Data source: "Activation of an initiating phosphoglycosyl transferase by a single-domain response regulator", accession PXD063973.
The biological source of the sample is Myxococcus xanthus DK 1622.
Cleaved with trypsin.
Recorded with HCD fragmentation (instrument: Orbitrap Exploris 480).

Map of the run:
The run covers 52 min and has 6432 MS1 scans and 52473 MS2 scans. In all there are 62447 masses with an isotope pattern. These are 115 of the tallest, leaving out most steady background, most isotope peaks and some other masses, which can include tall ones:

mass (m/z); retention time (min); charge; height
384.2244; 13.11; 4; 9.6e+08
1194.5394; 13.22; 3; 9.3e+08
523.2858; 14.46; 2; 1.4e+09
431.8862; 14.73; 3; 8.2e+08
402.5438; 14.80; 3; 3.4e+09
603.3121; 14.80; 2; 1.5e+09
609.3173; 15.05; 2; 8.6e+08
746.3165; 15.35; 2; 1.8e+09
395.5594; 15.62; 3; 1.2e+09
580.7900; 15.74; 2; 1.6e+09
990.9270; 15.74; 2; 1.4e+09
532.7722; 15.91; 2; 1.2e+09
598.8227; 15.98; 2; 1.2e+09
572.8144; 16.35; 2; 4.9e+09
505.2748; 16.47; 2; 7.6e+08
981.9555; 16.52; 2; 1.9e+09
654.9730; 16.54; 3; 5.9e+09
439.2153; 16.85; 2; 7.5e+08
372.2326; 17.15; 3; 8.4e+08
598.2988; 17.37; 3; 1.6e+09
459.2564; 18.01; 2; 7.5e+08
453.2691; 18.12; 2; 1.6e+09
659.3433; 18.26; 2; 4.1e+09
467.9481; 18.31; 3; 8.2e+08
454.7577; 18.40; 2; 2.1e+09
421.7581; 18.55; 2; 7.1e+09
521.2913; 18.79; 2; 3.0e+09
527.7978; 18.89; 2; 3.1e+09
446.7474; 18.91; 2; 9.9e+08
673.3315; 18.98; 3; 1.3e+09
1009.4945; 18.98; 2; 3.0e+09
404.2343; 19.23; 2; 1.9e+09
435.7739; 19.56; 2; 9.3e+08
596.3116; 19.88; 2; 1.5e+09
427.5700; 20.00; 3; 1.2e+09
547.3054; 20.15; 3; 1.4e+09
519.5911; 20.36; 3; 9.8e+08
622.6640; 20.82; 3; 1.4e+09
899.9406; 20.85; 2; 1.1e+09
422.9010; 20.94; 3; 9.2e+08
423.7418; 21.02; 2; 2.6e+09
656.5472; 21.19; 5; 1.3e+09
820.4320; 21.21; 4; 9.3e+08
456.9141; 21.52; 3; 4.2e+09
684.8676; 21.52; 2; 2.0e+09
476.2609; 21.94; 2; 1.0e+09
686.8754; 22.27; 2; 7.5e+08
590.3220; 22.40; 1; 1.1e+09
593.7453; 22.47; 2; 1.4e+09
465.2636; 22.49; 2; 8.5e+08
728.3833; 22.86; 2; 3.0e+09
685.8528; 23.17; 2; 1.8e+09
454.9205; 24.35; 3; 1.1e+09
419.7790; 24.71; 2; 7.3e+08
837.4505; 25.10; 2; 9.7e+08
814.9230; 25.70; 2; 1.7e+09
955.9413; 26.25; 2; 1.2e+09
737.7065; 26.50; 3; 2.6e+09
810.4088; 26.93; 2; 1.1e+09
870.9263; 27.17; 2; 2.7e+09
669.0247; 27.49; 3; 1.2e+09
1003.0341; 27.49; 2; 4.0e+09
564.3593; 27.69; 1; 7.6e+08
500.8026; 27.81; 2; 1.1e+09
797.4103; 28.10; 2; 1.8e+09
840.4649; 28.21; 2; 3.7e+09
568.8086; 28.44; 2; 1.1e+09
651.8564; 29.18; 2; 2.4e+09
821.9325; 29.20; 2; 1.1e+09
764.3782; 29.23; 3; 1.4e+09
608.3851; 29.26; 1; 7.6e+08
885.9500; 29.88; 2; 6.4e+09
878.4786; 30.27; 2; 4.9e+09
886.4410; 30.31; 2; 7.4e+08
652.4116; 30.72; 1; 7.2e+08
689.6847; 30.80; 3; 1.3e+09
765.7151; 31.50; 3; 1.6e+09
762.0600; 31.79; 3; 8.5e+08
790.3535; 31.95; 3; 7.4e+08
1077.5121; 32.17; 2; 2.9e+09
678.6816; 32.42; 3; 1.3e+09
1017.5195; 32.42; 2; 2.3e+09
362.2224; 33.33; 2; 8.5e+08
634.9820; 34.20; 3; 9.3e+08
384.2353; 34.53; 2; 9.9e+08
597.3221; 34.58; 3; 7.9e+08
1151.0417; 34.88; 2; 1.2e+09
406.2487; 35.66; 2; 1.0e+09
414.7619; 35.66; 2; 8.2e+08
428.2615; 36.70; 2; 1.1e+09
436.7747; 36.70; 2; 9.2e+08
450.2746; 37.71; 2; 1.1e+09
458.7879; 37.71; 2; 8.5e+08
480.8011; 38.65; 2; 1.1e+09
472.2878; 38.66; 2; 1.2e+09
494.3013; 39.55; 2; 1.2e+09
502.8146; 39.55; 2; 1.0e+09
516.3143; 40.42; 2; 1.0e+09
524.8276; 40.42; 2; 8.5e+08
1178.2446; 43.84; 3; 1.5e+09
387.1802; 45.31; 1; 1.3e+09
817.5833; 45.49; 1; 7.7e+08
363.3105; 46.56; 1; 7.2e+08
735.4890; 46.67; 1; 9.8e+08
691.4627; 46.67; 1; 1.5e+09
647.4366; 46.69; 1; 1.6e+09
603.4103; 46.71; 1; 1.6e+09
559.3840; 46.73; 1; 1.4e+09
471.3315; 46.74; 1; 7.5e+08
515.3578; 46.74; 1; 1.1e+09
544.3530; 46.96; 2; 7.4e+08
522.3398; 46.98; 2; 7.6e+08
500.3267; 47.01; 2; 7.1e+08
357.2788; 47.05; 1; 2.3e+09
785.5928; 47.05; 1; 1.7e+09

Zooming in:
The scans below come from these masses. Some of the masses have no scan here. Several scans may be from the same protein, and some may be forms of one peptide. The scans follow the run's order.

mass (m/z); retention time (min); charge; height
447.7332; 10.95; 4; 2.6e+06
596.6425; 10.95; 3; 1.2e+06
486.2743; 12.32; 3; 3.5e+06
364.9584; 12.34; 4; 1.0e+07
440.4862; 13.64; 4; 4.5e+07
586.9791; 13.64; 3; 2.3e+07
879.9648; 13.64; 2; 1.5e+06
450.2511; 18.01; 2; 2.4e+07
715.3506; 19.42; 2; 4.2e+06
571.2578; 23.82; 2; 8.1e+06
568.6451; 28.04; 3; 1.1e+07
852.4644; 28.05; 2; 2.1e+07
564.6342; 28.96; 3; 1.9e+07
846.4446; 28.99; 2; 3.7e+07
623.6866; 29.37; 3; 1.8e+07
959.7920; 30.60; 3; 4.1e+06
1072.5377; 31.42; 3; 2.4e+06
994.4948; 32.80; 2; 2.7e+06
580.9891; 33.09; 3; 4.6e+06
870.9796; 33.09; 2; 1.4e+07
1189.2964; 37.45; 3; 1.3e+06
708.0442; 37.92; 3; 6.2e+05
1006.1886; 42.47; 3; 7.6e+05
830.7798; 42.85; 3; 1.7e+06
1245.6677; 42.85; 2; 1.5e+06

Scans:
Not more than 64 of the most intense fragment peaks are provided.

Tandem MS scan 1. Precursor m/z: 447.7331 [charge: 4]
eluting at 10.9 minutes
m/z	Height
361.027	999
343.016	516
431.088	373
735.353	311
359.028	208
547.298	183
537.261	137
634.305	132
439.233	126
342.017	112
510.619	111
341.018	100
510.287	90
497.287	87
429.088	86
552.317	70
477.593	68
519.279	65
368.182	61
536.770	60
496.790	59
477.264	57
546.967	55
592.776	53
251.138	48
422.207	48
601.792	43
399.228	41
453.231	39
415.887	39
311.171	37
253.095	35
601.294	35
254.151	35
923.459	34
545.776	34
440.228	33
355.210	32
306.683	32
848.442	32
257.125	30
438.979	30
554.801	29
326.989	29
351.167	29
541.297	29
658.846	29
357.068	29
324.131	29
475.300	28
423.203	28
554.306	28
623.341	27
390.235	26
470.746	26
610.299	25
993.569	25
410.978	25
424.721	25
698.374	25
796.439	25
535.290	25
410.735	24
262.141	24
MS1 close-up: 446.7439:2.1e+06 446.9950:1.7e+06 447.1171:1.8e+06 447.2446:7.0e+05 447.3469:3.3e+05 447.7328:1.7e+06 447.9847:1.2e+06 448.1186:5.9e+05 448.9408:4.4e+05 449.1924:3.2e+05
What each peak is: y2 +DK = 262.14, y3 +K = 390.24, y4 +E = 519.28, y5 +D = 634.31, y6 +T = 735.35, y6 2+ = 368.18, y7 +I = 848.44, y7 2+ = 424.72, y9 2+ +QN = 545.78, y10 2+ +E = 610.30, b6 = 698.37, b8 2+ +QN = 470.75, y4-H2O 2+ = 251.14, y9-H2O 2+ = 536.77, y9-NH3 2+ = 537.26, y10-H2O 2+ = 601.29, b3-NH3 = 311.17, b4-NH3 = 439.23, b5-NH3 = 552.32, b8-NH3 = 923.46, y10-H2O 2+ isotope = 601.79
Putative peptide: QKAQLEQNITDEKDK
Match confidence: 99%
Protein: Uncharacterized protein (MXAN_5727, Q1D0F8)

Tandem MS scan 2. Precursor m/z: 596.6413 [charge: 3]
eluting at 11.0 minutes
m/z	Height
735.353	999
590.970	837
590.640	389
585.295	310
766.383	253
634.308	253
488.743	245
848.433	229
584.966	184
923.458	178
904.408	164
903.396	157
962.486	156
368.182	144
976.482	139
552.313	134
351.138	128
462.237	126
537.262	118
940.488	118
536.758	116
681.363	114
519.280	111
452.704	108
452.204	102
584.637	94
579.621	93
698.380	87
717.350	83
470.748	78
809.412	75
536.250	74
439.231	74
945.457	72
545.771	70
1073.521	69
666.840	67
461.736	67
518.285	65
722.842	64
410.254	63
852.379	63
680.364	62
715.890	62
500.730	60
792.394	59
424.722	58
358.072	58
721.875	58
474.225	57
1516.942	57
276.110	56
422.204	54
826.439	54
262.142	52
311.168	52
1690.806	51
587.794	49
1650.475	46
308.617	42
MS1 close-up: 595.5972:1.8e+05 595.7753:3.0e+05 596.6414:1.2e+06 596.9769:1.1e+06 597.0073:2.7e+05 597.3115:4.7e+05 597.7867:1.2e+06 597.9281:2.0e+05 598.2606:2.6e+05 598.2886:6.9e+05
The same neutral mass as scan 1, at another charge and at about the same time. Shared peaks include that scan's y2, y4, y5, y6, y6 2+, y7, y7 2+ and y9 2+.
What each peak is: y2 +DK = 262.14, y4 +EK = 519.28, y5 +D = 634.31, y6 +T = 735.35, y6 2+ = 368.18, y7 +I = 848.43, y7 2+ = 424.72, y8 +N = 962.49, y9 2+ +Q = 545.77, y11 2+ +LE = 666.84, y13 2+ +AQ = 766.38, b6 = 698.38, b7 +Q = 826.44, b8 +N = 940.49, b8 2+ = 470.75, y6-H2O = 717.35, y8-NH3 = 945.46, y9-NH3 = 1073.52, y9-H2O 2+ = 536.76, y9-NH3 2+ = 537.26, b3-NH3 = 311.17, b4-NH3 = 439.23, b5-NH3 = 552.31, b6-H2O = 680.36, b6-NH3 = 681.36, b7-NH3 = 809.41, b8-NH3 = 923.46, b8-H2O 2+ = 461.74, b8-NH3 2+ = 462.24, b9-H2O 2+ = 518.29, p-H2O 3+ = 590.64, p-NH3 3+ = 590.97
Putative peptide: QKAQLEQNITDEKDK
Match confidence: 99%
Protein: Uncharacterized protein (MXAN_5727, Q1D0F8)

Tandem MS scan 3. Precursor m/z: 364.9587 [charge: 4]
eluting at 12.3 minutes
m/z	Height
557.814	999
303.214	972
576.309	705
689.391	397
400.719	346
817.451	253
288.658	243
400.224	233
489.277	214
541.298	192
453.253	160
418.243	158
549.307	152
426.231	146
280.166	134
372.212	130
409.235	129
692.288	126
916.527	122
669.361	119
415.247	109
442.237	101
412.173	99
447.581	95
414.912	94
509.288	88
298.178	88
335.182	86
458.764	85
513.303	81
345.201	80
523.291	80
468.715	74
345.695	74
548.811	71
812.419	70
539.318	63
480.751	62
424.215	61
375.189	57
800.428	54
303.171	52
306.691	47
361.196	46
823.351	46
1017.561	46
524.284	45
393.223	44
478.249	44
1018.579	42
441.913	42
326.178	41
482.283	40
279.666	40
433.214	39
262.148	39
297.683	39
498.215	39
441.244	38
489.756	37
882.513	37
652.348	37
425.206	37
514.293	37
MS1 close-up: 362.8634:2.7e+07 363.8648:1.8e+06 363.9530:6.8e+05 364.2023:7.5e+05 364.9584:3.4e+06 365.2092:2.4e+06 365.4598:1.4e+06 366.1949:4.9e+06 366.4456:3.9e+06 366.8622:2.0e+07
What each peak is: y2 +KR = 303.21, y3 +D = 418.24, y4 +A = 489.28, y5 +S = 576.31, y5 2+ = 288.66, y6 +L = 689.39, y6 2+ = 345.20, y7 +Q = 817.45, y7 2+ = 409.24, y8 +V = 916.53, y8 2+ = 458.76, y9 +T = 1017.56, y9 2+ = 509.29, y10 2+ +P = 557.81, y10 3+ = 372.21, y11 3+ +K = 414.91, y12 3+ +D = 453.25, b5 = 541.30, y7-NH3 = 800.43, y7-NH3 2+ = 400.72, y10-H2O 2+ = 548.81, y10-NH3 2+ = 549.31, b5-H2O = 523.29, b5-H2O 2+ = 262.15, a5 = 513.30, int(PTV-H2O) = 280.17, int(PTV) = 298.18, int(PTVQL) = 539.32, y11 3+ isotope = 415.25
Putative peptide: VDKPTVQLSADKR
Match confidence: 99%
Protein: Outer membrane protein assembly factor BamA (MXAN_4728, Q1D383)

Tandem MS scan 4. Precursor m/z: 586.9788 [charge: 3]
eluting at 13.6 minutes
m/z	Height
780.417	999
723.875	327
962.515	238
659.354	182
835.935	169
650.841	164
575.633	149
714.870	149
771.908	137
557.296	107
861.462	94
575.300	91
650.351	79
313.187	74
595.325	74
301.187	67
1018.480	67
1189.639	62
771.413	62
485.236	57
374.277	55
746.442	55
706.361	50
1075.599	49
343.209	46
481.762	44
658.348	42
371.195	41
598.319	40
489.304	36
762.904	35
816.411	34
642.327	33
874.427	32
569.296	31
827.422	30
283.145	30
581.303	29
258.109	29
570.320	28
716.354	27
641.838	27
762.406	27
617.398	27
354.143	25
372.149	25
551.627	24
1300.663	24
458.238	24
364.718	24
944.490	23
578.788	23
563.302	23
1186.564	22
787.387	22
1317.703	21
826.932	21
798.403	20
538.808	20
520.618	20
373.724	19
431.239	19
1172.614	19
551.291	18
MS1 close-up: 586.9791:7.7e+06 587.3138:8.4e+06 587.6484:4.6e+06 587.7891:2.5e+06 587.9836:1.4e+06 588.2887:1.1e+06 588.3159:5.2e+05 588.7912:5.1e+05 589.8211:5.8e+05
What each peak is: y3 +KVK = 374.28, y4 +D = 489.30, y5 +K = 617.40, y6 +E = 746.44, y6 2+ = 373.72, y7 +D = 861.46, y7 2+ = 431.24, y8 +T = 962.52, y8 2+ = 481.76, y9 +I = 1075.60, y10 +N = 1189.64, y10 2+ = 595.33, y11 +Q = 1317.70, y11 2+ = 659.35, y12 2+ +E = 723.88, y13 2+ +L = 780.42, y13 3+ = 520.62, y14 3+ +Q = 563.30, b3 +AQL = 313.19, y6-H2O 2+ = 364.72, y10-NH3 = 1172.61, y11-NH3 = 1300.66, y11-H2O 2+ = 650.35, y11-NH3 2+ = 650.84, y12-H2O 2+ = 714.87, y13-H2O 2+ = 771.41, y13-NH3 2+ = 771.91, y14-NH3 2+ = 835.94, b14-NH3 2+ = 798.40, p-NH3 3+ = 581.30, int(EQ) = 258.11, int(EQN-H2O) = 354.14, int(QLE) = 371.20, int(EQN) = 372.15, int(LEQN) = 485.24
Putative peptide: AQLEQNITDEKDKVK
Match confidence: 99%
Protein: Uncharacterized protein (MXAN_5727, Q1D0F8)
Looks chimeric with: GVGSSESIDPAR (2+, m/z 587.79): y3 = 343.21, y4 = 458.24, y6 = 658.35, y8 = 874.43, y10 = 1018.48

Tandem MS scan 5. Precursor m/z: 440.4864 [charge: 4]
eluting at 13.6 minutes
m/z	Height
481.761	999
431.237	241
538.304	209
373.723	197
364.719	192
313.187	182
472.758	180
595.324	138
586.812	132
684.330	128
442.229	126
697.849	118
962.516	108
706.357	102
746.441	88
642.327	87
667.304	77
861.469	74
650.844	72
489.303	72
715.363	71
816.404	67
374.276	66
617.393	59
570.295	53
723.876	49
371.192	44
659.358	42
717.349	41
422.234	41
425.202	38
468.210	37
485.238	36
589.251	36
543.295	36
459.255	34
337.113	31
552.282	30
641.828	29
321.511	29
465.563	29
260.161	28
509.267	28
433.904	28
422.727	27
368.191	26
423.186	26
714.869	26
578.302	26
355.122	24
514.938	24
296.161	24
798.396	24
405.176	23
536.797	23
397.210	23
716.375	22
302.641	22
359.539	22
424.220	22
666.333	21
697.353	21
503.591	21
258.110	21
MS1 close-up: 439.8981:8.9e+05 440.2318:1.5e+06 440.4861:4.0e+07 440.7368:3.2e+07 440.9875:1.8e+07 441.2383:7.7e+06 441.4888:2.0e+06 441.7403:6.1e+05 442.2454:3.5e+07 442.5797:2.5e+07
Same neutral mass as scan 4, at another charge and at about the same time. The peaks in common include scan 4's y6 2+, y7, y7 2+, y8, y8 2+, y10 2+, y11 2+ and y12 2+.
What each peak is: y3 +KVK = 374.28, y4 +D = 489.30, y5 +K = 617.39, y6 +E = 746.44, y6 2+ = 373.72, y7 +D = 861.47, y7 2+ = 431.24, y8 +T = 962.52, y8 2+ = 481.76, y8 3+ = 321.51, y9 2+ +I = 538.30, y10 2+ +N = 595.32, y11 2+ +Q = 659.36, y12 2+ +E = 723.88, b3 +AQL = 313.19, b4 +E = 442.23, b6 +QN = 684.33, y6-H2O 2+ = 364.72, y7-H2O 2+ = 422.23, y7-NH3 2+ = 422.73, y8-H2O 2+ = 472.76, y10-NH3 2+ = 586.81, y11-NH3 2+ = 650.84, y12-H2O 2+ = 714.87, y12-NH3 2+ = 715.36, b3-NH3 = 296.16, b4-H2O = 424.22, b4-NH3 = 425.20, b5-H2O = 552.28, b6-NH3 = 667.30, b14-NH3 2+ = 798.40, int(EQ) = 258.11, int(QLE) = 371.19, int(LEQN) = 485.24
Putative peptide: AQLEQNITDEKDKVK
Match confidence: 99%
Protein: Uncharacterized protein (MXAN_5727, Q1D0F8)

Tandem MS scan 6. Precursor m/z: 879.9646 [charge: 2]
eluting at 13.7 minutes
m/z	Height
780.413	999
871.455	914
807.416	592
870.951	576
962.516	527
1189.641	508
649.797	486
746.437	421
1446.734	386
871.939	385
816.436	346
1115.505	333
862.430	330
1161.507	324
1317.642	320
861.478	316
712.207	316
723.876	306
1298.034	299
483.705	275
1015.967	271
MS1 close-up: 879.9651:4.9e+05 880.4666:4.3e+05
The same neutral mass as scan 4, in a different charge state and at about the same time. Shared peaks include that scan's y6, y7, y8, y10, y12 2+ and y13 2+.
What each peak is: y6 = 746.44, y7 +D = 861.48, y8 +T = 962.52, y10 +NI = 1189.64, y12 +EQ = 1446.73, y12 2+ = 723.88, y13 2+ +L = 780.41, p-H2O 2+ = 870.95, p-NH3 2+ = 871.46
Putative peptide: AQLEQNITDEKDKVK
Match confidence: 90%
Protein: Uncharacterized protein (MXAN_5727, Q1D0F8)

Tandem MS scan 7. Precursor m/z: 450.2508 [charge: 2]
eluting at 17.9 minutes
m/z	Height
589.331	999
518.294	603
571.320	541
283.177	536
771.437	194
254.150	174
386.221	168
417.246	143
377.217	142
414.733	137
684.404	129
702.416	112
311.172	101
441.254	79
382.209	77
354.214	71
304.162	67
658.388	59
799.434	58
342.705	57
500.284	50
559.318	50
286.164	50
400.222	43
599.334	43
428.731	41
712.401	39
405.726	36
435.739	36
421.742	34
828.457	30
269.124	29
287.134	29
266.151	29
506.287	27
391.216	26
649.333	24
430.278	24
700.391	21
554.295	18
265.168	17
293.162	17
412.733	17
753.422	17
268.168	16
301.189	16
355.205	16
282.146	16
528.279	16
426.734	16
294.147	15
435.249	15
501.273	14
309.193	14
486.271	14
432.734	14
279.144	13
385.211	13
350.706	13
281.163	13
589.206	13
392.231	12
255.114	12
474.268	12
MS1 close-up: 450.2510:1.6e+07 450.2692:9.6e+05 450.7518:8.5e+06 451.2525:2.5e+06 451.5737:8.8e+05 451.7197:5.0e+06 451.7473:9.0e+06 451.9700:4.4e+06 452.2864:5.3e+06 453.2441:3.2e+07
What each peak is: y2 +ER = 304.16, y3 +I = 417.25, y4 +T = 518.29, y7 2+ +PQV = 421.74, b4 = 382.21, y2-NH3 = 287.13, y3-NH3 = 400.22, y4-H2O = 500.28, y7-H2O 2+ = 412.73, a4 = 354.21
Putative peptide: GPQVTIER
Match confidence: 95%
Protein: Outer membrane protein assembly factor BamA (MXAN_4728, Q1D383)

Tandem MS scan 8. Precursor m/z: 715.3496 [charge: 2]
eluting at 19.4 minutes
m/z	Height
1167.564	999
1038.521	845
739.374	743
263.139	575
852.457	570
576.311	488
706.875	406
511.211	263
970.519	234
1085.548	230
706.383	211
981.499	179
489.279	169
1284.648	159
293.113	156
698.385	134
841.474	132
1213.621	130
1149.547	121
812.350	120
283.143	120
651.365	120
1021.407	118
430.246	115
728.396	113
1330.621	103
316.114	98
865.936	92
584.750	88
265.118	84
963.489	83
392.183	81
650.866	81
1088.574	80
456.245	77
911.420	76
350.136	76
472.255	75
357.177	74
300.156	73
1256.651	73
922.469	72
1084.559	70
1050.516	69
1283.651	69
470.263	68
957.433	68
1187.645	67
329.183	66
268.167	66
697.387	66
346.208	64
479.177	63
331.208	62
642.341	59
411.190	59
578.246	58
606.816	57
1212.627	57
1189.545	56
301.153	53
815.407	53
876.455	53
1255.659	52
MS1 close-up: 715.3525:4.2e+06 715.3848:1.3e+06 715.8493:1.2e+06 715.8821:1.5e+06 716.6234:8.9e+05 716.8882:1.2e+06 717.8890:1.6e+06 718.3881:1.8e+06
What each peak is: y3 +GVR = 331.21, y5 +GT = 489.28, y6 +S = 576.31, y7 +Y = 739.37, y8 +L = 852.46, y9 +E = 981.50, y10 +G = 1038.52, y11 +E = 1167.56, y12 +Y = 1330.62, b2 +VY = 263.14, b3 +E = 392.18, b5 +GE = 578.25, y5-NH3 = 472.26, y9-H2O = 963.49, y11-H2O = 1149.55, int(YE-CO) = 265.12, int(YE) = 293.11, int(GEL) = 300.16, int(EGE) = 316.11, int(YEG) = 350.14, int(YEGE) = 479.18
Putative peptide: VYEGELYSGTGVR
Match confidence: 99%
Protein: Outer membrane protein assembly factor BamA (MXAN_4728, Q1D383)
Looks chimeric with: ERLVTELENQAK (2+, m/z 715.39): y3 = 346.21, b6 = 728.40, b7 = 841.47, b8 = 970.52, b9 = 1084.56, b10 = 1212.63, b11 = 1283.65

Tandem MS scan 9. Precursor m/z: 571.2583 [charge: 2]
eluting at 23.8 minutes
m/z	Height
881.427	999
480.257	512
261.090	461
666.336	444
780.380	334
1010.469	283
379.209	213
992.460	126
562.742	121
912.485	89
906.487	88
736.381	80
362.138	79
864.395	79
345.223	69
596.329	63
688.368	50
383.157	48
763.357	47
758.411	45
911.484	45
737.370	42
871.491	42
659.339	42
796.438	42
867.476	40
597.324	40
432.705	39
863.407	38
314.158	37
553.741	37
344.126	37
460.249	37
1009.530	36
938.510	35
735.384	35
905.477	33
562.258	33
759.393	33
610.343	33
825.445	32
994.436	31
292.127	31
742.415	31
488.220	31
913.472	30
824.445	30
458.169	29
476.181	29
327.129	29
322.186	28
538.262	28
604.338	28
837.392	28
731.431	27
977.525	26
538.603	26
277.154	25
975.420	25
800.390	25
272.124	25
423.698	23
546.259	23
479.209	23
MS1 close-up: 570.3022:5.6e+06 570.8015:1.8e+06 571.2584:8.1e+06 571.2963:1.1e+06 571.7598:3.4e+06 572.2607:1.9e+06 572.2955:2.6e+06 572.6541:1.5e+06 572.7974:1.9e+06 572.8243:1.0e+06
What each peak is: y3 +FGR = 379.21, y4 +T = 480.26, y5 +W = 666.34, y6 +N = 780.38, y7 +T = 881.43, y8 +E = 1010.47, b2 +ME = 261.09, b3 +T = 362.14, b4 +N = 476.18, y6-NH3 = 763.36, y7-NH3 = 864.40, y7-NH3 2+ = 432.71, y8-H2O = 992.46, b3-H2O = 344.13, b4-H2O = 458.17, p-H2O 2+ = 562.26, p-NH3 2+ = 562.74
Putative peptide: METNWTFGR
Match confidence: 99%
Protein: Response regulator (MXAN_0462, Q1DF41)

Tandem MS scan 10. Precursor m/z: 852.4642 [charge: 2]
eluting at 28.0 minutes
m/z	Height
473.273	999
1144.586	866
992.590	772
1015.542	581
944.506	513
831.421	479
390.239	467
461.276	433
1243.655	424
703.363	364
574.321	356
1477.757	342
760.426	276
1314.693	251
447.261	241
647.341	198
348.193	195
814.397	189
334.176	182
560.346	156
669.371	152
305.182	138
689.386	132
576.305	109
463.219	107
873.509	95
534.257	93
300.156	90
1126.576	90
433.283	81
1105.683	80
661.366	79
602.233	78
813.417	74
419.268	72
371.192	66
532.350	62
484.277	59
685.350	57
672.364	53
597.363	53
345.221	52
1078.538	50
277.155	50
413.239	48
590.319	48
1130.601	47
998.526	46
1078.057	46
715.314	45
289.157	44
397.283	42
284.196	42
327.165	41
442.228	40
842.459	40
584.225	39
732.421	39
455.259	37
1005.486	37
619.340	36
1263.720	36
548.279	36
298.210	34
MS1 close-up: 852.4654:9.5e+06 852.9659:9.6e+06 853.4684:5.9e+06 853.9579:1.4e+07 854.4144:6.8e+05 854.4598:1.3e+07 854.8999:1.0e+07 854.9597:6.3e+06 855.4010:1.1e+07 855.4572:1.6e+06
What each peak is: y3 +ASK = 305.18, y5 +PA = 473.27, y6 +T = 574.32, y7 +E = 703.36, y8 +Q = 831.42, y9 +L = 944.51, y10 +A = 1015.54, y11 +E = 1144.59, y12 +V = 1243.66, y13 +A = 1314.69, y14 +Y = 1477.76, b3 +IIY = 390.24, b4 +A = 461.28, b5 +V = 560.35, b6 +E = 689.39, b7 +A = 760.43, b8 +L = 873.51, b10 +QE = 1130.60, y5-H2O = 455.26, y7-H2O = 685.35, y8-H2O = 813.42, y8-NH3 = 814.40, y11-H2O = 1126.58, a4 = 433.28, a5 = 532.35, int(IY) = 277.16, int(AVE) = 300.16, int(PAAS) = 327.17, int(YAV) = 334.18, int(IYA) = 348.19, int(LQE) = 371.19, int(VEAL) = 413.24, int(EALQ) = 442.23, int(IYAV) = 447.26, int(YAVE) = 463.22
Putative peptide: IIYAVEALQETPAASK
Match confidence: 99%
Protein: Uncharacterized protein (MXAN_5727, Q1D0F8)

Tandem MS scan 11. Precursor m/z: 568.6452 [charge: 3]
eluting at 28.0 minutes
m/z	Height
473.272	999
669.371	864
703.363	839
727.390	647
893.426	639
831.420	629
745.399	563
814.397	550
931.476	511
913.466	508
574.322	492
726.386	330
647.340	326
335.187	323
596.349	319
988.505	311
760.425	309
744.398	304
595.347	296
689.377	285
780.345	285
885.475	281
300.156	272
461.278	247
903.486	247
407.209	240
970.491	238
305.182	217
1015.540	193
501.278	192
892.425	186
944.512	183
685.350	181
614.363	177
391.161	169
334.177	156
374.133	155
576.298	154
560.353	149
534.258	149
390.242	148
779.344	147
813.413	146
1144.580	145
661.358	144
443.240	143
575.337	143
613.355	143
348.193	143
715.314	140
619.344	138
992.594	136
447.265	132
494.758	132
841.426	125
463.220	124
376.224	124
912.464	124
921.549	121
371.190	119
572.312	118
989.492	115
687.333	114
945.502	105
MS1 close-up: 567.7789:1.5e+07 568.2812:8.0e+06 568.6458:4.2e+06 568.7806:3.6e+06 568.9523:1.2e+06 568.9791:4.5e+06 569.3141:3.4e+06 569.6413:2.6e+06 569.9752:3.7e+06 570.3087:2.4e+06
Same neutral mass as scan 10, in a different charge state and at about the same time. The peaks in common include scan 10's y3, y5, y6, y7, y8, y9, y10 and y11.
What each peak is: y3 +ASK = 305.18, y4 +A = 376.22, y5 +P = 473.27, y6 +T = 574.32, y7 +E = 703.36, y8 +Q = 831.42, y9 +L = 944.51, y10 +A = 1015.54, y11 +E = 1144.58, b3 +IIY = 390.24, b4 +A = 461.28, b5 +V = 560.35, b6 +E = 689.38, b7 +A = 760.43, y7-H2O = 685.35, y8-H2O = 813.41, y8-NH3 = 814.40, y8-H2O 2+ = 407.21, int(AVE) = 300.16, int(YAV) = 334.18, int(IYA) = 348.19, int(YAVE) = 463.22
Putative peptide: IIYAVEALQETPAASK
Match confidence: 99%
Protein: Uncharacterized protein (MXAN_5727, Q1D0F8)

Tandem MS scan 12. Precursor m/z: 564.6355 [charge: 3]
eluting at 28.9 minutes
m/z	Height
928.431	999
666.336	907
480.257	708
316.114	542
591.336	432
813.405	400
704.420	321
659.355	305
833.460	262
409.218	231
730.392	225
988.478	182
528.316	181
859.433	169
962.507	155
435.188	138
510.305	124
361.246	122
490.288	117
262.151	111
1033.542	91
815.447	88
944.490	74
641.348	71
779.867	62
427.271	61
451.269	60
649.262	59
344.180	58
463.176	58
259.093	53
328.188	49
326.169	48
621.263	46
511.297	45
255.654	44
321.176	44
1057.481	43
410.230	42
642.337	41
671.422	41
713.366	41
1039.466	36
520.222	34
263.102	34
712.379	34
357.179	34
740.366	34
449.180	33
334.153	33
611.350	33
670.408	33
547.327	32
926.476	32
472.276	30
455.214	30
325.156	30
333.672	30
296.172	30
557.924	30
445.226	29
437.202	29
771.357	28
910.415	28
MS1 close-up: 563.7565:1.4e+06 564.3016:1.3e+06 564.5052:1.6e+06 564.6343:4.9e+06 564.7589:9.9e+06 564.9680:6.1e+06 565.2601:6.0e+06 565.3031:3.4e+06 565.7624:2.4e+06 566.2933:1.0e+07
What each peak is: y3 +LTK = 361.25, y4 +E = 490.29, y5 +T = 591.34, y5 2+ = 296.17, y6 +L = 704.42, y7 +E = 833.46, y8 +E = 962.51, y9 +A = 1033.54, b4 = 427.27, b5 +T = 528.32, b6 +M = 659.36, b7 +A = 730.39, b8 +E = 859.43, b9 +E = 988.48, b12 2+ +LTE = 666.34, y4-H2O = 472.28, y7-H2O = 815.45, y8-H2O = 944.49, b5-H2O = 510.31, b5-H2O 2+ = 255.65, b6-H2O = 641.35, b6-H2O 2+ = 321.18, b7-H2O = 712.38, b7-NH3 = 713.37, int(EE) = 259.09, int(ELT-H2O) = 326.17, int(ELT) = 344.18
Putative peptide: KANLTMAEELTELTK
Match confidence: 99%
Protein: Uncharacterized protein (MXAN_5727, Q1D0F8)
Looks chimeric with: AEDFWAFSR (2+, m/z 564.76): y2 = 262.15, b3 = 316.11, y3 = 409.22, y4 = 480.26, b5 = 649.26, y6 = 813.41, y7 = 928.43, y8 = 1057.48

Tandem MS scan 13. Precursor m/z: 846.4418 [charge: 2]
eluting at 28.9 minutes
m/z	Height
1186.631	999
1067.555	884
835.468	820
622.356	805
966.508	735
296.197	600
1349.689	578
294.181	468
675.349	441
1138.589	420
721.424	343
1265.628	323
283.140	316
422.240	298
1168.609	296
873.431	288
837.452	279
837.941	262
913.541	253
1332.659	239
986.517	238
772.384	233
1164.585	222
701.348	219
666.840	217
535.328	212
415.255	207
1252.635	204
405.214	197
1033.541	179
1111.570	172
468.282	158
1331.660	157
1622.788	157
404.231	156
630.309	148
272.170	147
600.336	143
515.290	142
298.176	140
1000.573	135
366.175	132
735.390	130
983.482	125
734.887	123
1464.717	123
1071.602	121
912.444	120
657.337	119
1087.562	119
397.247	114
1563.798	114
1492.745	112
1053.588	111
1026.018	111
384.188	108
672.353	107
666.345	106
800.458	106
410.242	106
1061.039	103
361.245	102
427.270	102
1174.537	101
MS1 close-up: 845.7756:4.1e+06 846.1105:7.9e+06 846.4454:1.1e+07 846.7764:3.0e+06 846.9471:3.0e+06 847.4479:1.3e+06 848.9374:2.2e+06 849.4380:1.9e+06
The same neutral mass as scan 12, at another charge and at about the same time. Recurring here: scan 12's b4, y3 and y9.
What each peak is: y3 +LTK = 361.25, y9 = 1033.54, y10 +M = 1164.59, y11 +T = 1265.63, y13 +NL = 1492.75, y14 +A = 1563.80, b4 = 427.27, b12 = 1331.66, b4-NH3 = 410.24, p-H2O 2+ = 837.45, p-NH3 2+ = 837.94, b12 isotope = 1332.66
Putative peptide: KANLTMAEELTELTK
Match confidence: 90%
Protein: Uncharacterized protein (MXAN_5727, Q1D0F8)
Looks chimeric with: VTLTAADKLSADPNATMNVSLQFK (3+, m/z 845.78): y2 = 294.18, b4 = 415.26, y3 = 422.24, y4 = 535.33, y5 = 622.36, b7 = 672.35, y6 = 721.42, b8 = 800.46, y7 = 835.47, b9 = 913.54, y8 = 966.51, b10 = 1000.57, y9 = 1067.56, b11 = 1071.60, y10 = 1138.59, b12 = 1186.63, y11 = 1252.64, y12 = 1349.69, y13 = 1464.72, y15 = 1622.79

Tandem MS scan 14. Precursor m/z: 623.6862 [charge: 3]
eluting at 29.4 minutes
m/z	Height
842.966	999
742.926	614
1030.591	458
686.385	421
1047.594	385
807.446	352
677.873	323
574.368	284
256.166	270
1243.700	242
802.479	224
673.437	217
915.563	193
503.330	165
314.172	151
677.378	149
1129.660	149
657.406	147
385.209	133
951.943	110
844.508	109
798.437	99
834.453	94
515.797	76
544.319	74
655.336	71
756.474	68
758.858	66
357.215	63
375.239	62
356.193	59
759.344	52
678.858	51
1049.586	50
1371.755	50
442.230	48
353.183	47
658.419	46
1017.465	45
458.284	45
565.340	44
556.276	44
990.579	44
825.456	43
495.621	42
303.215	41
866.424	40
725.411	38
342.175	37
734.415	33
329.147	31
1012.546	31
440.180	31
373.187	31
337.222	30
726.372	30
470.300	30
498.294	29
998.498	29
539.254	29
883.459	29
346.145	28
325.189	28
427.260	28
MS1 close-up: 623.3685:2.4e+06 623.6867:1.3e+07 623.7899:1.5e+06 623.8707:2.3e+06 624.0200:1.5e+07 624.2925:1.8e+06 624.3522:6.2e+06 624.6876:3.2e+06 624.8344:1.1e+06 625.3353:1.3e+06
What each peak is: y2 +RK = 303.22, y4 +SL = 503.33, y5 +A = 574.37, y6 +V = 673.44, y6 2+ = 337.22, y7 +E = 802.48, y8 +L = 915.56, y8 2+ = 458.28, y9 +D = 1030.59, y9 2+ = 515.80, y10 +V = 1129.66, y11 +N = 1243.70, y12 +Q = 1371.76, y12 2+ = 686.39, y13 2+ +L = 742.93, y14 2+ +E = 807.45, y15 2+ +A = 842.97, b3 +ALA = 256.17, b4 +E = 385.21, b5 +L = 498.29, y12-H2O 2+ = 677.38, y12-NH3 2+ = 677.87, y13-NH3 2+ = 734.42, y14-H2O 2+ = 798.44, y15-NH3 2+ = 834.45, a4 = 357.22, a5 = 470.30, int(LAE) = 314.17, int(NVD) = 329.15, int(QNV) = 342.18, int(LQN) = 356.19, int(AELQ) = 442.23
Putative peptide: ALAELQNVDLEVASLRK
Match confidence: 99%
Protein: Uncharacterized protein (MXAN_5727, Q1D0F8)

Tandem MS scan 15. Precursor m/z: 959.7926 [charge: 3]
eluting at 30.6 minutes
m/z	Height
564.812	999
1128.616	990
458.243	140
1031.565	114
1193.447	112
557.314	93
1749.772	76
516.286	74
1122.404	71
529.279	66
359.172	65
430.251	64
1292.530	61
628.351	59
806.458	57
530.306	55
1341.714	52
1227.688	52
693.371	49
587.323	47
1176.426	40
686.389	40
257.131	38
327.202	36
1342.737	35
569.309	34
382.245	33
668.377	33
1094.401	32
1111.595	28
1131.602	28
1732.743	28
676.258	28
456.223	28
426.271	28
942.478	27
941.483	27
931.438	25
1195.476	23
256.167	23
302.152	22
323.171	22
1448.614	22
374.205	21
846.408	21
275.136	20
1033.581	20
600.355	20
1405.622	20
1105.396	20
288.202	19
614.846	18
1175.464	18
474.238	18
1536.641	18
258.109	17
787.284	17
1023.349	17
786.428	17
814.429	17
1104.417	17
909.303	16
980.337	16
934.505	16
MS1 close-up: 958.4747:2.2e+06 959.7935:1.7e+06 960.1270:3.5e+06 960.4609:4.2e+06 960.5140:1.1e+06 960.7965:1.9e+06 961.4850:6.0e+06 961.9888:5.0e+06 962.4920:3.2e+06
What each peak is: y2 +LR = 288.20, y4 +NQ = 530.31, y5 +Y = 693.37, y6 +L = 806.46, y7 +Q = 934.51, y8 +P = 1031.57, y8 2+ = 516.29, y9 +P = 1128.62, y9 2+ = 564.81, y10 +V = 1227.69, y11 +N = 1341.71, b3 +AMV = 302.15, b4 +G = 359.17, b5 +V = 458.24, b6 +V = 557.31, b7 +A = 628.35, b9 +GT = 786.43, b14 = 1405.62, b15 +M = 1536.64, b17 +NV = 1749.77, y9-NH3 = 1111.60, b17-NH3 = 1732.74, a5 = 430.25, a7 = 600.36, int(VGV) = 256.17, int(PPQ) = 323.17, int(GVVA) = 327.20
Putative peptide: AMVGVVAGTC(cam)QGC(cam)NMNVPPQLYNQLR
Match confidence: 99%
Protein: Uncharacterized protein (MXAN_5727, Q1D0F8)

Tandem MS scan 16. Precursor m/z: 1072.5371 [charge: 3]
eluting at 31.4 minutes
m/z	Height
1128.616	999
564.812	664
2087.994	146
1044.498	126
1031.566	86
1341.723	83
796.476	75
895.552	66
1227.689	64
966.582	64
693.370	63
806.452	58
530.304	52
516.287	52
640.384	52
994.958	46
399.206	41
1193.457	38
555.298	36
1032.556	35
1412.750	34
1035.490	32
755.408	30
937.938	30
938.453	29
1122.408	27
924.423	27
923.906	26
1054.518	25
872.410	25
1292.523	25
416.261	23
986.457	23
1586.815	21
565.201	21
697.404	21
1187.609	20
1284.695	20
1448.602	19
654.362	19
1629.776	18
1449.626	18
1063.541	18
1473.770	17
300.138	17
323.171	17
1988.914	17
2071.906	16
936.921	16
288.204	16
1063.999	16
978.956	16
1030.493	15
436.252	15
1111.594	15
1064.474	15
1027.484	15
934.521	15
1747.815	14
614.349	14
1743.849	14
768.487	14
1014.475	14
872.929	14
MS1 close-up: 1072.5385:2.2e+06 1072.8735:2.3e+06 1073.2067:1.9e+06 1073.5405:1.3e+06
Compared with scan 15, this peptide measures about 338.23 Da heavier. The peaks in common include scan 15's y6, y7, y8, y8 2+, y9, y9 2+, y10 and y11. Shifted by that mass: that scan's b3 to 640.38 (b6 here), b4 to 697.40 (b7 here), b5 to 796.48 (b8 here), b6 to 895.55 (b9 here), b7 to 966.58 (b10 here).
What each peak is: y2 +LR = 288.20, y3 +Q = 416.26, y4 +N = 530.30, y5 +Y = 693.37, y6 +L = 806.45, y7 +Q = 934.52, y8 +P = 1031.57, y8 2+ = 516.29, y9 +P = 1128.62, y9 2+ = 564.81, y10 +V = 1227.69, y10 2+ = 614.35, y11 +N = 1341.72, y13 +NM = 1586.82, b6 = 640.38, b7 +G = 697.40, b8 +V = 796.48, b9 +V = 895.55, b10 +A = 966.58, b13 +GTC(cam) = 1284.70, b14 +Q = 1412.75, b16 +GC(cam) = 1629.78, b17 +N = 1743.85, b17 2+ = 872.41, b18 2+ +M = 937.94, b19 +N = 1988.91, b19 2+ = 994.96, b20 +V = 2087.99, b20 2+ = 1044.50, y9-NH3 = 1111.59, b19-NH3 2+ = 986.46, b20-H2O 2+ = 1035.49, a8 = 768.49, int(PAM) = 300.14, int(PPQ) = 323.17, int(PAMV) = 399.21, int(PAMVGV) = 555.30
Putative peptide: KLPAMVGVVAGTC(cam)QGC(cam)NMNVPPQLYNQLR
Match confidence: 99%
Protein: Uncharacterized protein (MXAN_5727, Q1D0F8)

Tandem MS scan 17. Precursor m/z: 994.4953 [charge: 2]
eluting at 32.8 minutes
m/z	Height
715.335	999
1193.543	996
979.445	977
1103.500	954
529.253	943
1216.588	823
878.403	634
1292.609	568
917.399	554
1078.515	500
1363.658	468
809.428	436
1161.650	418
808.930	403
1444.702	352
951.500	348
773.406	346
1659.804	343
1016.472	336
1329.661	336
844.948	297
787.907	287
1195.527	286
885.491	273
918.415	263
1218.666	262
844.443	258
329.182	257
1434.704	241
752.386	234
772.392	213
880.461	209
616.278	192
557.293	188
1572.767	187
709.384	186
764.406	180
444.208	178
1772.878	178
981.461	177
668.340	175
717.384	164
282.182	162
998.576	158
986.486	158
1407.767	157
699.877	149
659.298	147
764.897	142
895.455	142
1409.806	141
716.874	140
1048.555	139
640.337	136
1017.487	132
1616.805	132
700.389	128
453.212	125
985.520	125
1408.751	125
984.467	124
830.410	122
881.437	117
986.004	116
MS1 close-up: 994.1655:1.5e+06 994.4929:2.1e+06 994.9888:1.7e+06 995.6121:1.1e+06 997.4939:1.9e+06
What each peak is: y3 +YDR = 453.21, y4 +Y = 616.28, y5 +V = 715.34, y7 +SD = 917.40, y8 +V = 1016.47, y9 +S = 1103.50, y10 +L = 1216.59, y11 +I = 1329.66, y12 +D = 1444.70, y13 +Q = 1572.77, y14 +S = 1659.80, y14 2+ = 830.41, y15 +L = 1772.88, b3 +SQL = 329.18, b6 +SQD = 659.30, b7 +I = 772.39, int(LSQD) = 444.21
Putative peptide: SQLSQDILSVSDVYYDR
Match confidence: 90%
Protein: Outer membrane protein assembly factor BamA (MXAN_4728, Q1D383)

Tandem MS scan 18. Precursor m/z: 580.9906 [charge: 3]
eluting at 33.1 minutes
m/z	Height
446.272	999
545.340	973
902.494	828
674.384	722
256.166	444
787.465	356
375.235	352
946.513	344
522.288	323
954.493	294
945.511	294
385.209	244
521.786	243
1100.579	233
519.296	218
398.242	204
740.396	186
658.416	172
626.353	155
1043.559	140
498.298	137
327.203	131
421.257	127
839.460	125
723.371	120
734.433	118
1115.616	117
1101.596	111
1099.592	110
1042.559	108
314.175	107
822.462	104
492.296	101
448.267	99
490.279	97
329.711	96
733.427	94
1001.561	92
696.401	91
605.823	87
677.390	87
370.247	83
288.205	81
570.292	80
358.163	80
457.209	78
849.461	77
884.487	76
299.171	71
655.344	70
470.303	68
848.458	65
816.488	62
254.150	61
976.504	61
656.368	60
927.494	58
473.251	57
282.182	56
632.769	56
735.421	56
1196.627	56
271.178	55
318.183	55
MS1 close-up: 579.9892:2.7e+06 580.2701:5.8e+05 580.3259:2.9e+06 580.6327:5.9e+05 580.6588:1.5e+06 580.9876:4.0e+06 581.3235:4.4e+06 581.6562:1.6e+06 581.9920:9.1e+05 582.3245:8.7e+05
Against scan 14, the neutral mass is about 128.09 Da lighter. Recurring here: that scan's b3, b4 and b5. Moved by the same mass: scan 14's y4 to 375.24 (y3 here), y5 to 446.27 (y4 here), y6 to 545.34 (y5 here), y7 to 674.38 (y6 here), y8 to 787.47 (y7 here).
What each peak is: y2 +LR = 288.21, y3 +S = 375.24, y4 +A = 446.27, y5 +V = 545.34, y6 +E = 674.38, y7 +L = 787.47, y8 +D = 902.49, y9 +V = 1001.56, y10 +N = 1115.62, b3 +ALA = 256.17, b4 +E = 385.21, b5 +L = 498.30, b6 +Q = 626.35, b7 +N = 740.40, b8 +V = 839.46, b9 +D = 954.49, b11 +LE = 1196.63, y2-NH3 = 271.18, y6-H2O = 656.37, y8-H2O = 884.49, b7-NH3 = 723.37, int(DLE) = 358.16
Putative peptide: ALAELQNVDLEVASLR
Match confidence: 99%
Protein: Uncharacterized protein (MXAN_5727, Q1D0F8)
Looks chimeric with: AALAALQGPPDTIAAMVK (3+, m/z 579.99): b4 = 327.20, b5 = 398.24, y5 = 519.30, b8 = 696.40, y7 = 733.43, y8 = 848.46, y9 = 945.51, y10 = 1042.56

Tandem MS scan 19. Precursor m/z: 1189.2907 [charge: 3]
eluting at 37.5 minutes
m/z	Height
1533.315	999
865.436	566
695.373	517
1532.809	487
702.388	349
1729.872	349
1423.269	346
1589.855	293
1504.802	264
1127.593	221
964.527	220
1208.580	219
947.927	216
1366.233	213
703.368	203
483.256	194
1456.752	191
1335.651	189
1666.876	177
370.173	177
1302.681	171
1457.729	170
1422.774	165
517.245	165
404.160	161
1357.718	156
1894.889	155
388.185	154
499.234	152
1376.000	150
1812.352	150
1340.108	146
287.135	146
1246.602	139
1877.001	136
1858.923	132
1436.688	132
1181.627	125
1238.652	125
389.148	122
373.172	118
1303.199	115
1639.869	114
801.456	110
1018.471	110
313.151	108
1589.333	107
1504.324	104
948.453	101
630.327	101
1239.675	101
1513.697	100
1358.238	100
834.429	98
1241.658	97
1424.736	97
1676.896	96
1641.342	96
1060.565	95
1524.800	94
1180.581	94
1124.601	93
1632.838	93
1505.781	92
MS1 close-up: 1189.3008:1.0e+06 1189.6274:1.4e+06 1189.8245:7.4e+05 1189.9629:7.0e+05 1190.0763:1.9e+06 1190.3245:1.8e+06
What each peak is: y7 = 702.39, y8 +V = 801.46, y9 +Y = 964.53, y10 +Y = 1127.59, y13 +SEL = 1456.75, y15 +PI = 1666.88, y17 +PL = 1877.00, y19 2+ +N(deam)K = 1060.57, y20 2+ +Q = 1124.60, y22 2+ +LD = 1238.65, y23 2+ +Q = 1302.68, y25 2+ +IQ = 1423.27, y26 2+ +Y = 1504.80, y27 2+ +G = 1533.32, y28 2+ +I = 1589.86, b3 +TNA = 287.14, b4 +T = 388.19, b8 = 834.43, y24-H2O 2+ = 1357.72, y27-NH3 2+ = 1524.80, b4-H2O = 370.17, b5-H2O = 483.26, int(PISELY) = 703.37
Putative peptide: TNATIGYIQQLDQN(deam)KPLPISELYYVGGINSVR
Match confidence: 80%
Other possibilities: TNATIGYIQQLDQNKPLPISELYYVGGINSVR picked at isotope +1 (confidence 15%)
Either deamidation, or the instrument picked a heavier isotope.
Protein: Outer membrane protein assembly factor BamA (MXAN_4728, Q1D383)

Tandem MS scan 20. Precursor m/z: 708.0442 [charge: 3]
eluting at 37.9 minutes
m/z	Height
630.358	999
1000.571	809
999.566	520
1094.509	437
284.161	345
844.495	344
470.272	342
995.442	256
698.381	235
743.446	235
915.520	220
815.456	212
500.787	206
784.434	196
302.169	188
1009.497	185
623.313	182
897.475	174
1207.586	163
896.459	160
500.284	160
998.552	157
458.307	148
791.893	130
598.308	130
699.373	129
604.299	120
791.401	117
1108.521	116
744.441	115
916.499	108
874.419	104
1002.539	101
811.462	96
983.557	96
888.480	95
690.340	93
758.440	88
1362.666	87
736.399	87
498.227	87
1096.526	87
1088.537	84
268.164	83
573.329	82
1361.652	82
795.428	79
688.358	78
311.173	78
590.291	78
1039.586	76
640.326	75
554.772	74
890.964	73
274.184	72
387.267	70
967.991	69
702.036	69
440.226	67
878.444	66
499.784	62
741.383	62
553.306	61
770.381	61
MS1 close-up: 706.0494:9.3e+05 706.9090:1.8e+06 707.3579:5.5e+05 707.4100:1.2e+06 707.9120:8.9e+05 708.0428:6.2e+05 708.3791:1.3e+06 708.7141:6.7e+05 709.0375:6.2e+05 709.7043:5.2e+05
What each peak is: y2 +VR = 274.18, y3 +L = 387.27, y4 +A = 458.31, y5 +D = 573.33, y6 +G = 630.36, y7 +L = 743.45, y8 +T = 844.50, y9 +A = 915.52, b10 = 995.44, b10 2+ = 498.23, b11 +V = 1094.51, b12 +L = 1207.59, b12 2+ = 604.30, b14 2+ +AT = 690.34, y14-NH3 2+ = 699.37, y19-NH3 2+ = 967.99, b14-H2O = 1361.65, p-H2O 3+ = 702.04, b14-H2O isotope = 1362.67
Putative peptide: AVDDGIHTADVLATLGDALVR
Match confidence: 99%
Protein: Tetratricopeptide repeat protein (MXAN_4447, Q1D405)

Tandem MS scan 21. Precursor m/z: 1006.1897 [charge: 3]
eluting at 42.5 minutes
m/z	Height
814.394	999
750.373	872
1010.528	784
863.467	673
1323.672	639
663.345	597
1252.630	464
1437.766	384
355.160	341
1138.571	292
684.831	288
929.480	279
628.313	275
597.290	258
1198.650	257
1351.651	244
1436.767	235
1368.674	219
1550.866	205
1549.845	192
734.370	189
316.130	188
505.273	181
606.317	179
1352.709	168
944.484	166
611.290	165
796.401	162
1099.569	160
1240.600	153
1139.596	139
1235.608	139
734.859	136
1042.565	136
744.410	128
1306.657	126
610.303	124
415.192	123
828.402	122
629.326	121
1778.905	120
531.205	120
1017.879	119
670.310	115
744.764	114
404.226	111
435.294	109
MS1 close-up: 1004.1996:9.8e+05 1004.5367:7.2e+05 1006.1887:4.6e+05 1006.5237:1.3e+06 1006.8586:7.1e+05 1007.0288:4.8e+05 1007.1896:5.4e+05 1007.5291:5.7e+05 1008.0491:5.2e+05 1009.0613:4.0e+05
What each peak is: y4 = 404.23, y5 +T = 505.27, y6 +T = 606.32, y7 +G = 663.35, y8 +S = 750.37, y9 +L = 863.47, y10 +F = 1010.53, y11 +Q = 1138.57, y12 +N = 1252.63, y13 +A = 1323.67, y14 +L = 1436.77, y15 +L = 1549.85, b2 +EW = 316.13, b3 +V = 415.19, b5 +NV = 628.31, b7 +EA = 828.40, b11 = 1240.60, b13 +GA = 1368.67, y12-NH3 = 1235.61, y13-NH3 = 1306.66, b5-H2O = 610.30, b5-NH3 = 611.29, b13-NH3 = 1351.65, y14 isotope = 1437.77
Putative peptide: EWVNVEAGQNLGAVLLANQFLSGTTSAAR
Match confidence: 99%
Protein: Outer membrane protein assembly factor BamA (MXAN_4728, Q1D383)

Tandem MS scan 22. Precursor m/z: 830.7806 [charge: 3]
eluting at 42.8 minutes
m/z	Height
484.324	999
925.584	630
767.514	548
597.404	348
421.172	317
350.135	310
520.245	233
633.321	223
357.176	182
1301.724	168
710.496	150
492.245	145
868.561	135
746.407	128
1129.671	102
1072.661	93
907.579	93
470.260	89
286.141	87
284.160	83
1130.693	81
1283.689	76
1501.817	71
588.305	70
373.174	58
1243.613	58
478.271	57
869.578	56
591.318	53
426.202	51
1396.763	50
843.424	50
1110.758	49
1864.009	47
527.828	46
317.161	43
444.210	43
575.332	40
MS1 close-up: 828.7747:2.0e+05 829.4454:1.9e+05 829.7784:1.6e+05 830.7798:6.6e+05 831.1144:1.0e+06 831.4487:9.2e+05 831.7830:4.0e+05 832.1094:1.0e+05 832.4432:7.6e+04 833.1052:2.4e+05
What each peak is: y4 = 484.32, y5 +I = 597.40, y6 +L = 710.50, y7 +G = 767.51, y8 +T = 868.56, y9 +G = 925.58, y10 +F = 1072.66, y11 +G = 1129.67, y13 +GD = 1301.72, y15 +SL = 1501.82, b3 +AYD = 350.14, b4 +A = 421.17, b5 +V = 520.25, b6 +L = 633.32, b7 +L = 746.41, y9-H2O = 907.58, y10-H2O 2+ = 527.83, b8-H2O = 843.42, a5 = 492.25, int(DAV) = 286.14, int(LDQ) = 357.18, int(SLGD) = 373.17, int(LDQS) = 444.21, int(LLDQ) = 470.26
Putative peptide: AYDAVLLDQSLGDGFGTGLIPLVR
Match confidence: 99%
Protein: Response regulator (MXAN_0462, Q1DF41)

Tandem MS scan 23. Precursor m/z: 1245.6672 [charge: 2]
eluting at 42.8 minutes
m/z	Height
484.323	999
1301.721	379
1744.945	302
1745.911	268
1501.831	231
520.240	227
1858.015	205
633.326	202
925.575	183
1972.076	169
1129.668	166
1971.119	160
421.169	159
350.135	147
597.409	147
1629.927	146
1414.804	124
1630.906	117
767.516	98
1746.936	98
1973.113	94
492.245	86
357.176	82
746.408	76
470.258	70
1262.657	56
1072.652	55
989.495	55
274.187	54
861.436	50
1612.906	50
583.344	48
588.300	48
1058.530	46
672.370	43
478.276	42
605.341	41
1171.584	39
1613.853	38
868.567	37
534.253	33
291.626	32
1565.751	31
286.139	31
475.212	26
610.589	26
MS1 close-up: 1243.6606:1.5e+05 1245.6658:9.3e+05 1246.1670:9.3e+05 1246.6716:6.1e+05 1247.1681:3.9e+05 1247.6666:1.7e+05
The same neutral mass as scan 22, in a different charge state and at about the same time. Shared peaks include that scan's y5, y7, y8, y9, y10, y11, y13 and y15.
What each peak is: y2 +VR = 274.19, y4 +PL = 484.32, y5 +I = 597.41, y7 +GL = 767.52, y8 +T = 868.57, y9 +G = 925.58, y10 +F = 1072.65, y11 +G = 1129.67, y13 +GD = 1301.72, y14 +L = 1414.80, y15 +S = 1501.83, y17 +DQ = 1744.95, y18 +L = 1858.02, b3 +AYD = 350.14, b4 +A = 421.17, b5 +V = 520.24, b6 +L = 633.33, b7 +L = 746.41, b8 +D = 861.44, b9 +Q = 989.50, b15 = 1565.75, b10-H2O = 1058.53, b11-H2O = 1171.58, a5 = 492.25, int(DAV) = 286.14, int(LDQ) = 357.18, int(LLDQ) = 470.26
Putative peptide: AYDAVLLDQSLGDGFGTGLIPLVR
Match confidence: 99%
Protein: Response regulator (MXAN_0462, Q1DF41)

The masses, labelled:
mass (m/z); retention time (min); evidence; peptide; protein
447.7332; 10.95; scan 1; QKAQLEQNITDEKDK; Uncharacterized protein (Q1D0F8)
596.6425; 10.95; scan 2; QKAQLEQNITDEKDK; Uncharacterized protein (Q1D0F8)
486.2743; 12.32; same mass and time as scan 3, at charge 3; VDKPTVQLSADKR; Outer membrane protein assembly factor BamA (Q1D383)
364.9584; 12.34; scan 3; VDKPTVQLSADKR; Outer membrane protein assembly factor BamA (Q1D383)
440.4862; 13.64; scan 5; AQLEQNITDEKDKVK; Uncharacterized protein (Q1D0F8)
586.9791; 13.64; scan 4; AQLEQNITDEKDKVK; Uncharacterized protein (Q1D0F8)
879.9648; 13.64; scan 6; AQLEQNITDEKDKVK; Uncharacterized protein (Q1D0F8)
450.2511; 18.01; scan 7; GPQVTIER; Outer membrane protein assembly factor BamA (Q1D383)
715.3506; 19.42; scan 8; VYEGELYSGTGVR; Outer membrane protein assembly factor BamA (Q1D383)
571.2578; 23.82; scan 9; METNWTFGR; Response regulator (Q1DF41)
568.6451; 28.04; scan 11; IIYAVEALQETPAASK; Uncharacterized protein (Q1D0F8)
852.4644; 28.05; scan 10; IIYAVEALQETPAASK; Uncharacterized protein (Q1D0F8)
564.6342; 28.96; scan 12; KANLTMAEELTELTK; Uncharacterized protein (Q1D0F8)
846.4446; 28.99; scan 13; KANLTMAEELTELTK; Uncharacterized protein (Q1D0F8)
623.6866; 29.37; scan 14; ALAELQNVDLEVASLRK; Uncharacterized protein (Q1D0F8)
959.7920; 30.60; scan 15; AMVGVVAGTC(cam)QGC(cam)NMNVPPQLYNQLR; Uncharacterized protein (Q1D0F8)
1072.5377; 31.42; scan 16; KLPAMVGVVAGTC(cam)QGC(cam)NMNVPPQLYNQLR; Uncharacterized protein (Q1D0F8)
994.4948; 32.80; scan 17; SQLSQDILSVSDVYYDR; Outer membrane protein assembly factor BamA (Q1D383)
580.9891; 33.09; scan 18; ALAELQNVDLEVASLR; Uncharacterized protein (Q1D0F8)
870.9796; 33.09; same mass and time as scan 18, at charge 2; ALAELQNVDLEVASLR; Uncharacterized protein (Q1D0F8)
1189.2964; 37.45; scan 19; TNATIGYIQQLDQN(deam)KPLPISELYYVGGINSVR (uncertain); Outer membrane protein assembly factor BamA (Q1D383)
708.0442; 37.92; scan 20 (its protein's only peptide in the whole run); AVDDGIHTADVLATLGDALVR; Tetratricopeptide repeat protein (Q1D405) (rests on one peptide)
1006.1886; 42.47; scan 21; EWVNVEAGQNLGAVLLANQFLSGTTSAAR; Outer membrane protein assembly factor BamA (Q1D383)
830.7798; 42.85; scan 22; AYDAVLLDQSLGDGFGTGLIPLVR; Response regulator (Q1DF41)
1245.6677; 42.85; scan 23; AYDAVLLDQSLGDGFGTGLIPLVR; Response regulator (Q1DF41)

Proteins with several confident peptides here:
- Scans 1, 2, 4, 5, 6, 10, 11, 12, 13, 14, 15, 16 and 18: 8 peptides of Uncharacterized protein (MXAN_5727, Q1D0F8). These scans cover residues 7-23, 59-75, 102-116, 186-214 and 228-243 of its 243 residues.
- Scans 3, 7, 8, 17, 19 and 21: 6 peptides of Outer membrane protein assembly factor BamA (MXAN_4728, Q1D383). These scans cover residues 217-229, 278-294, 323-330, 350-362, 505-533 and 591-622 of its 746 residues.
- Scans 9, 22 and 23: 2 peptides of Response regulator (MXAN_0462, Q1DF41). These scans cover residues 2-10 and 54-77 of its 127 residues.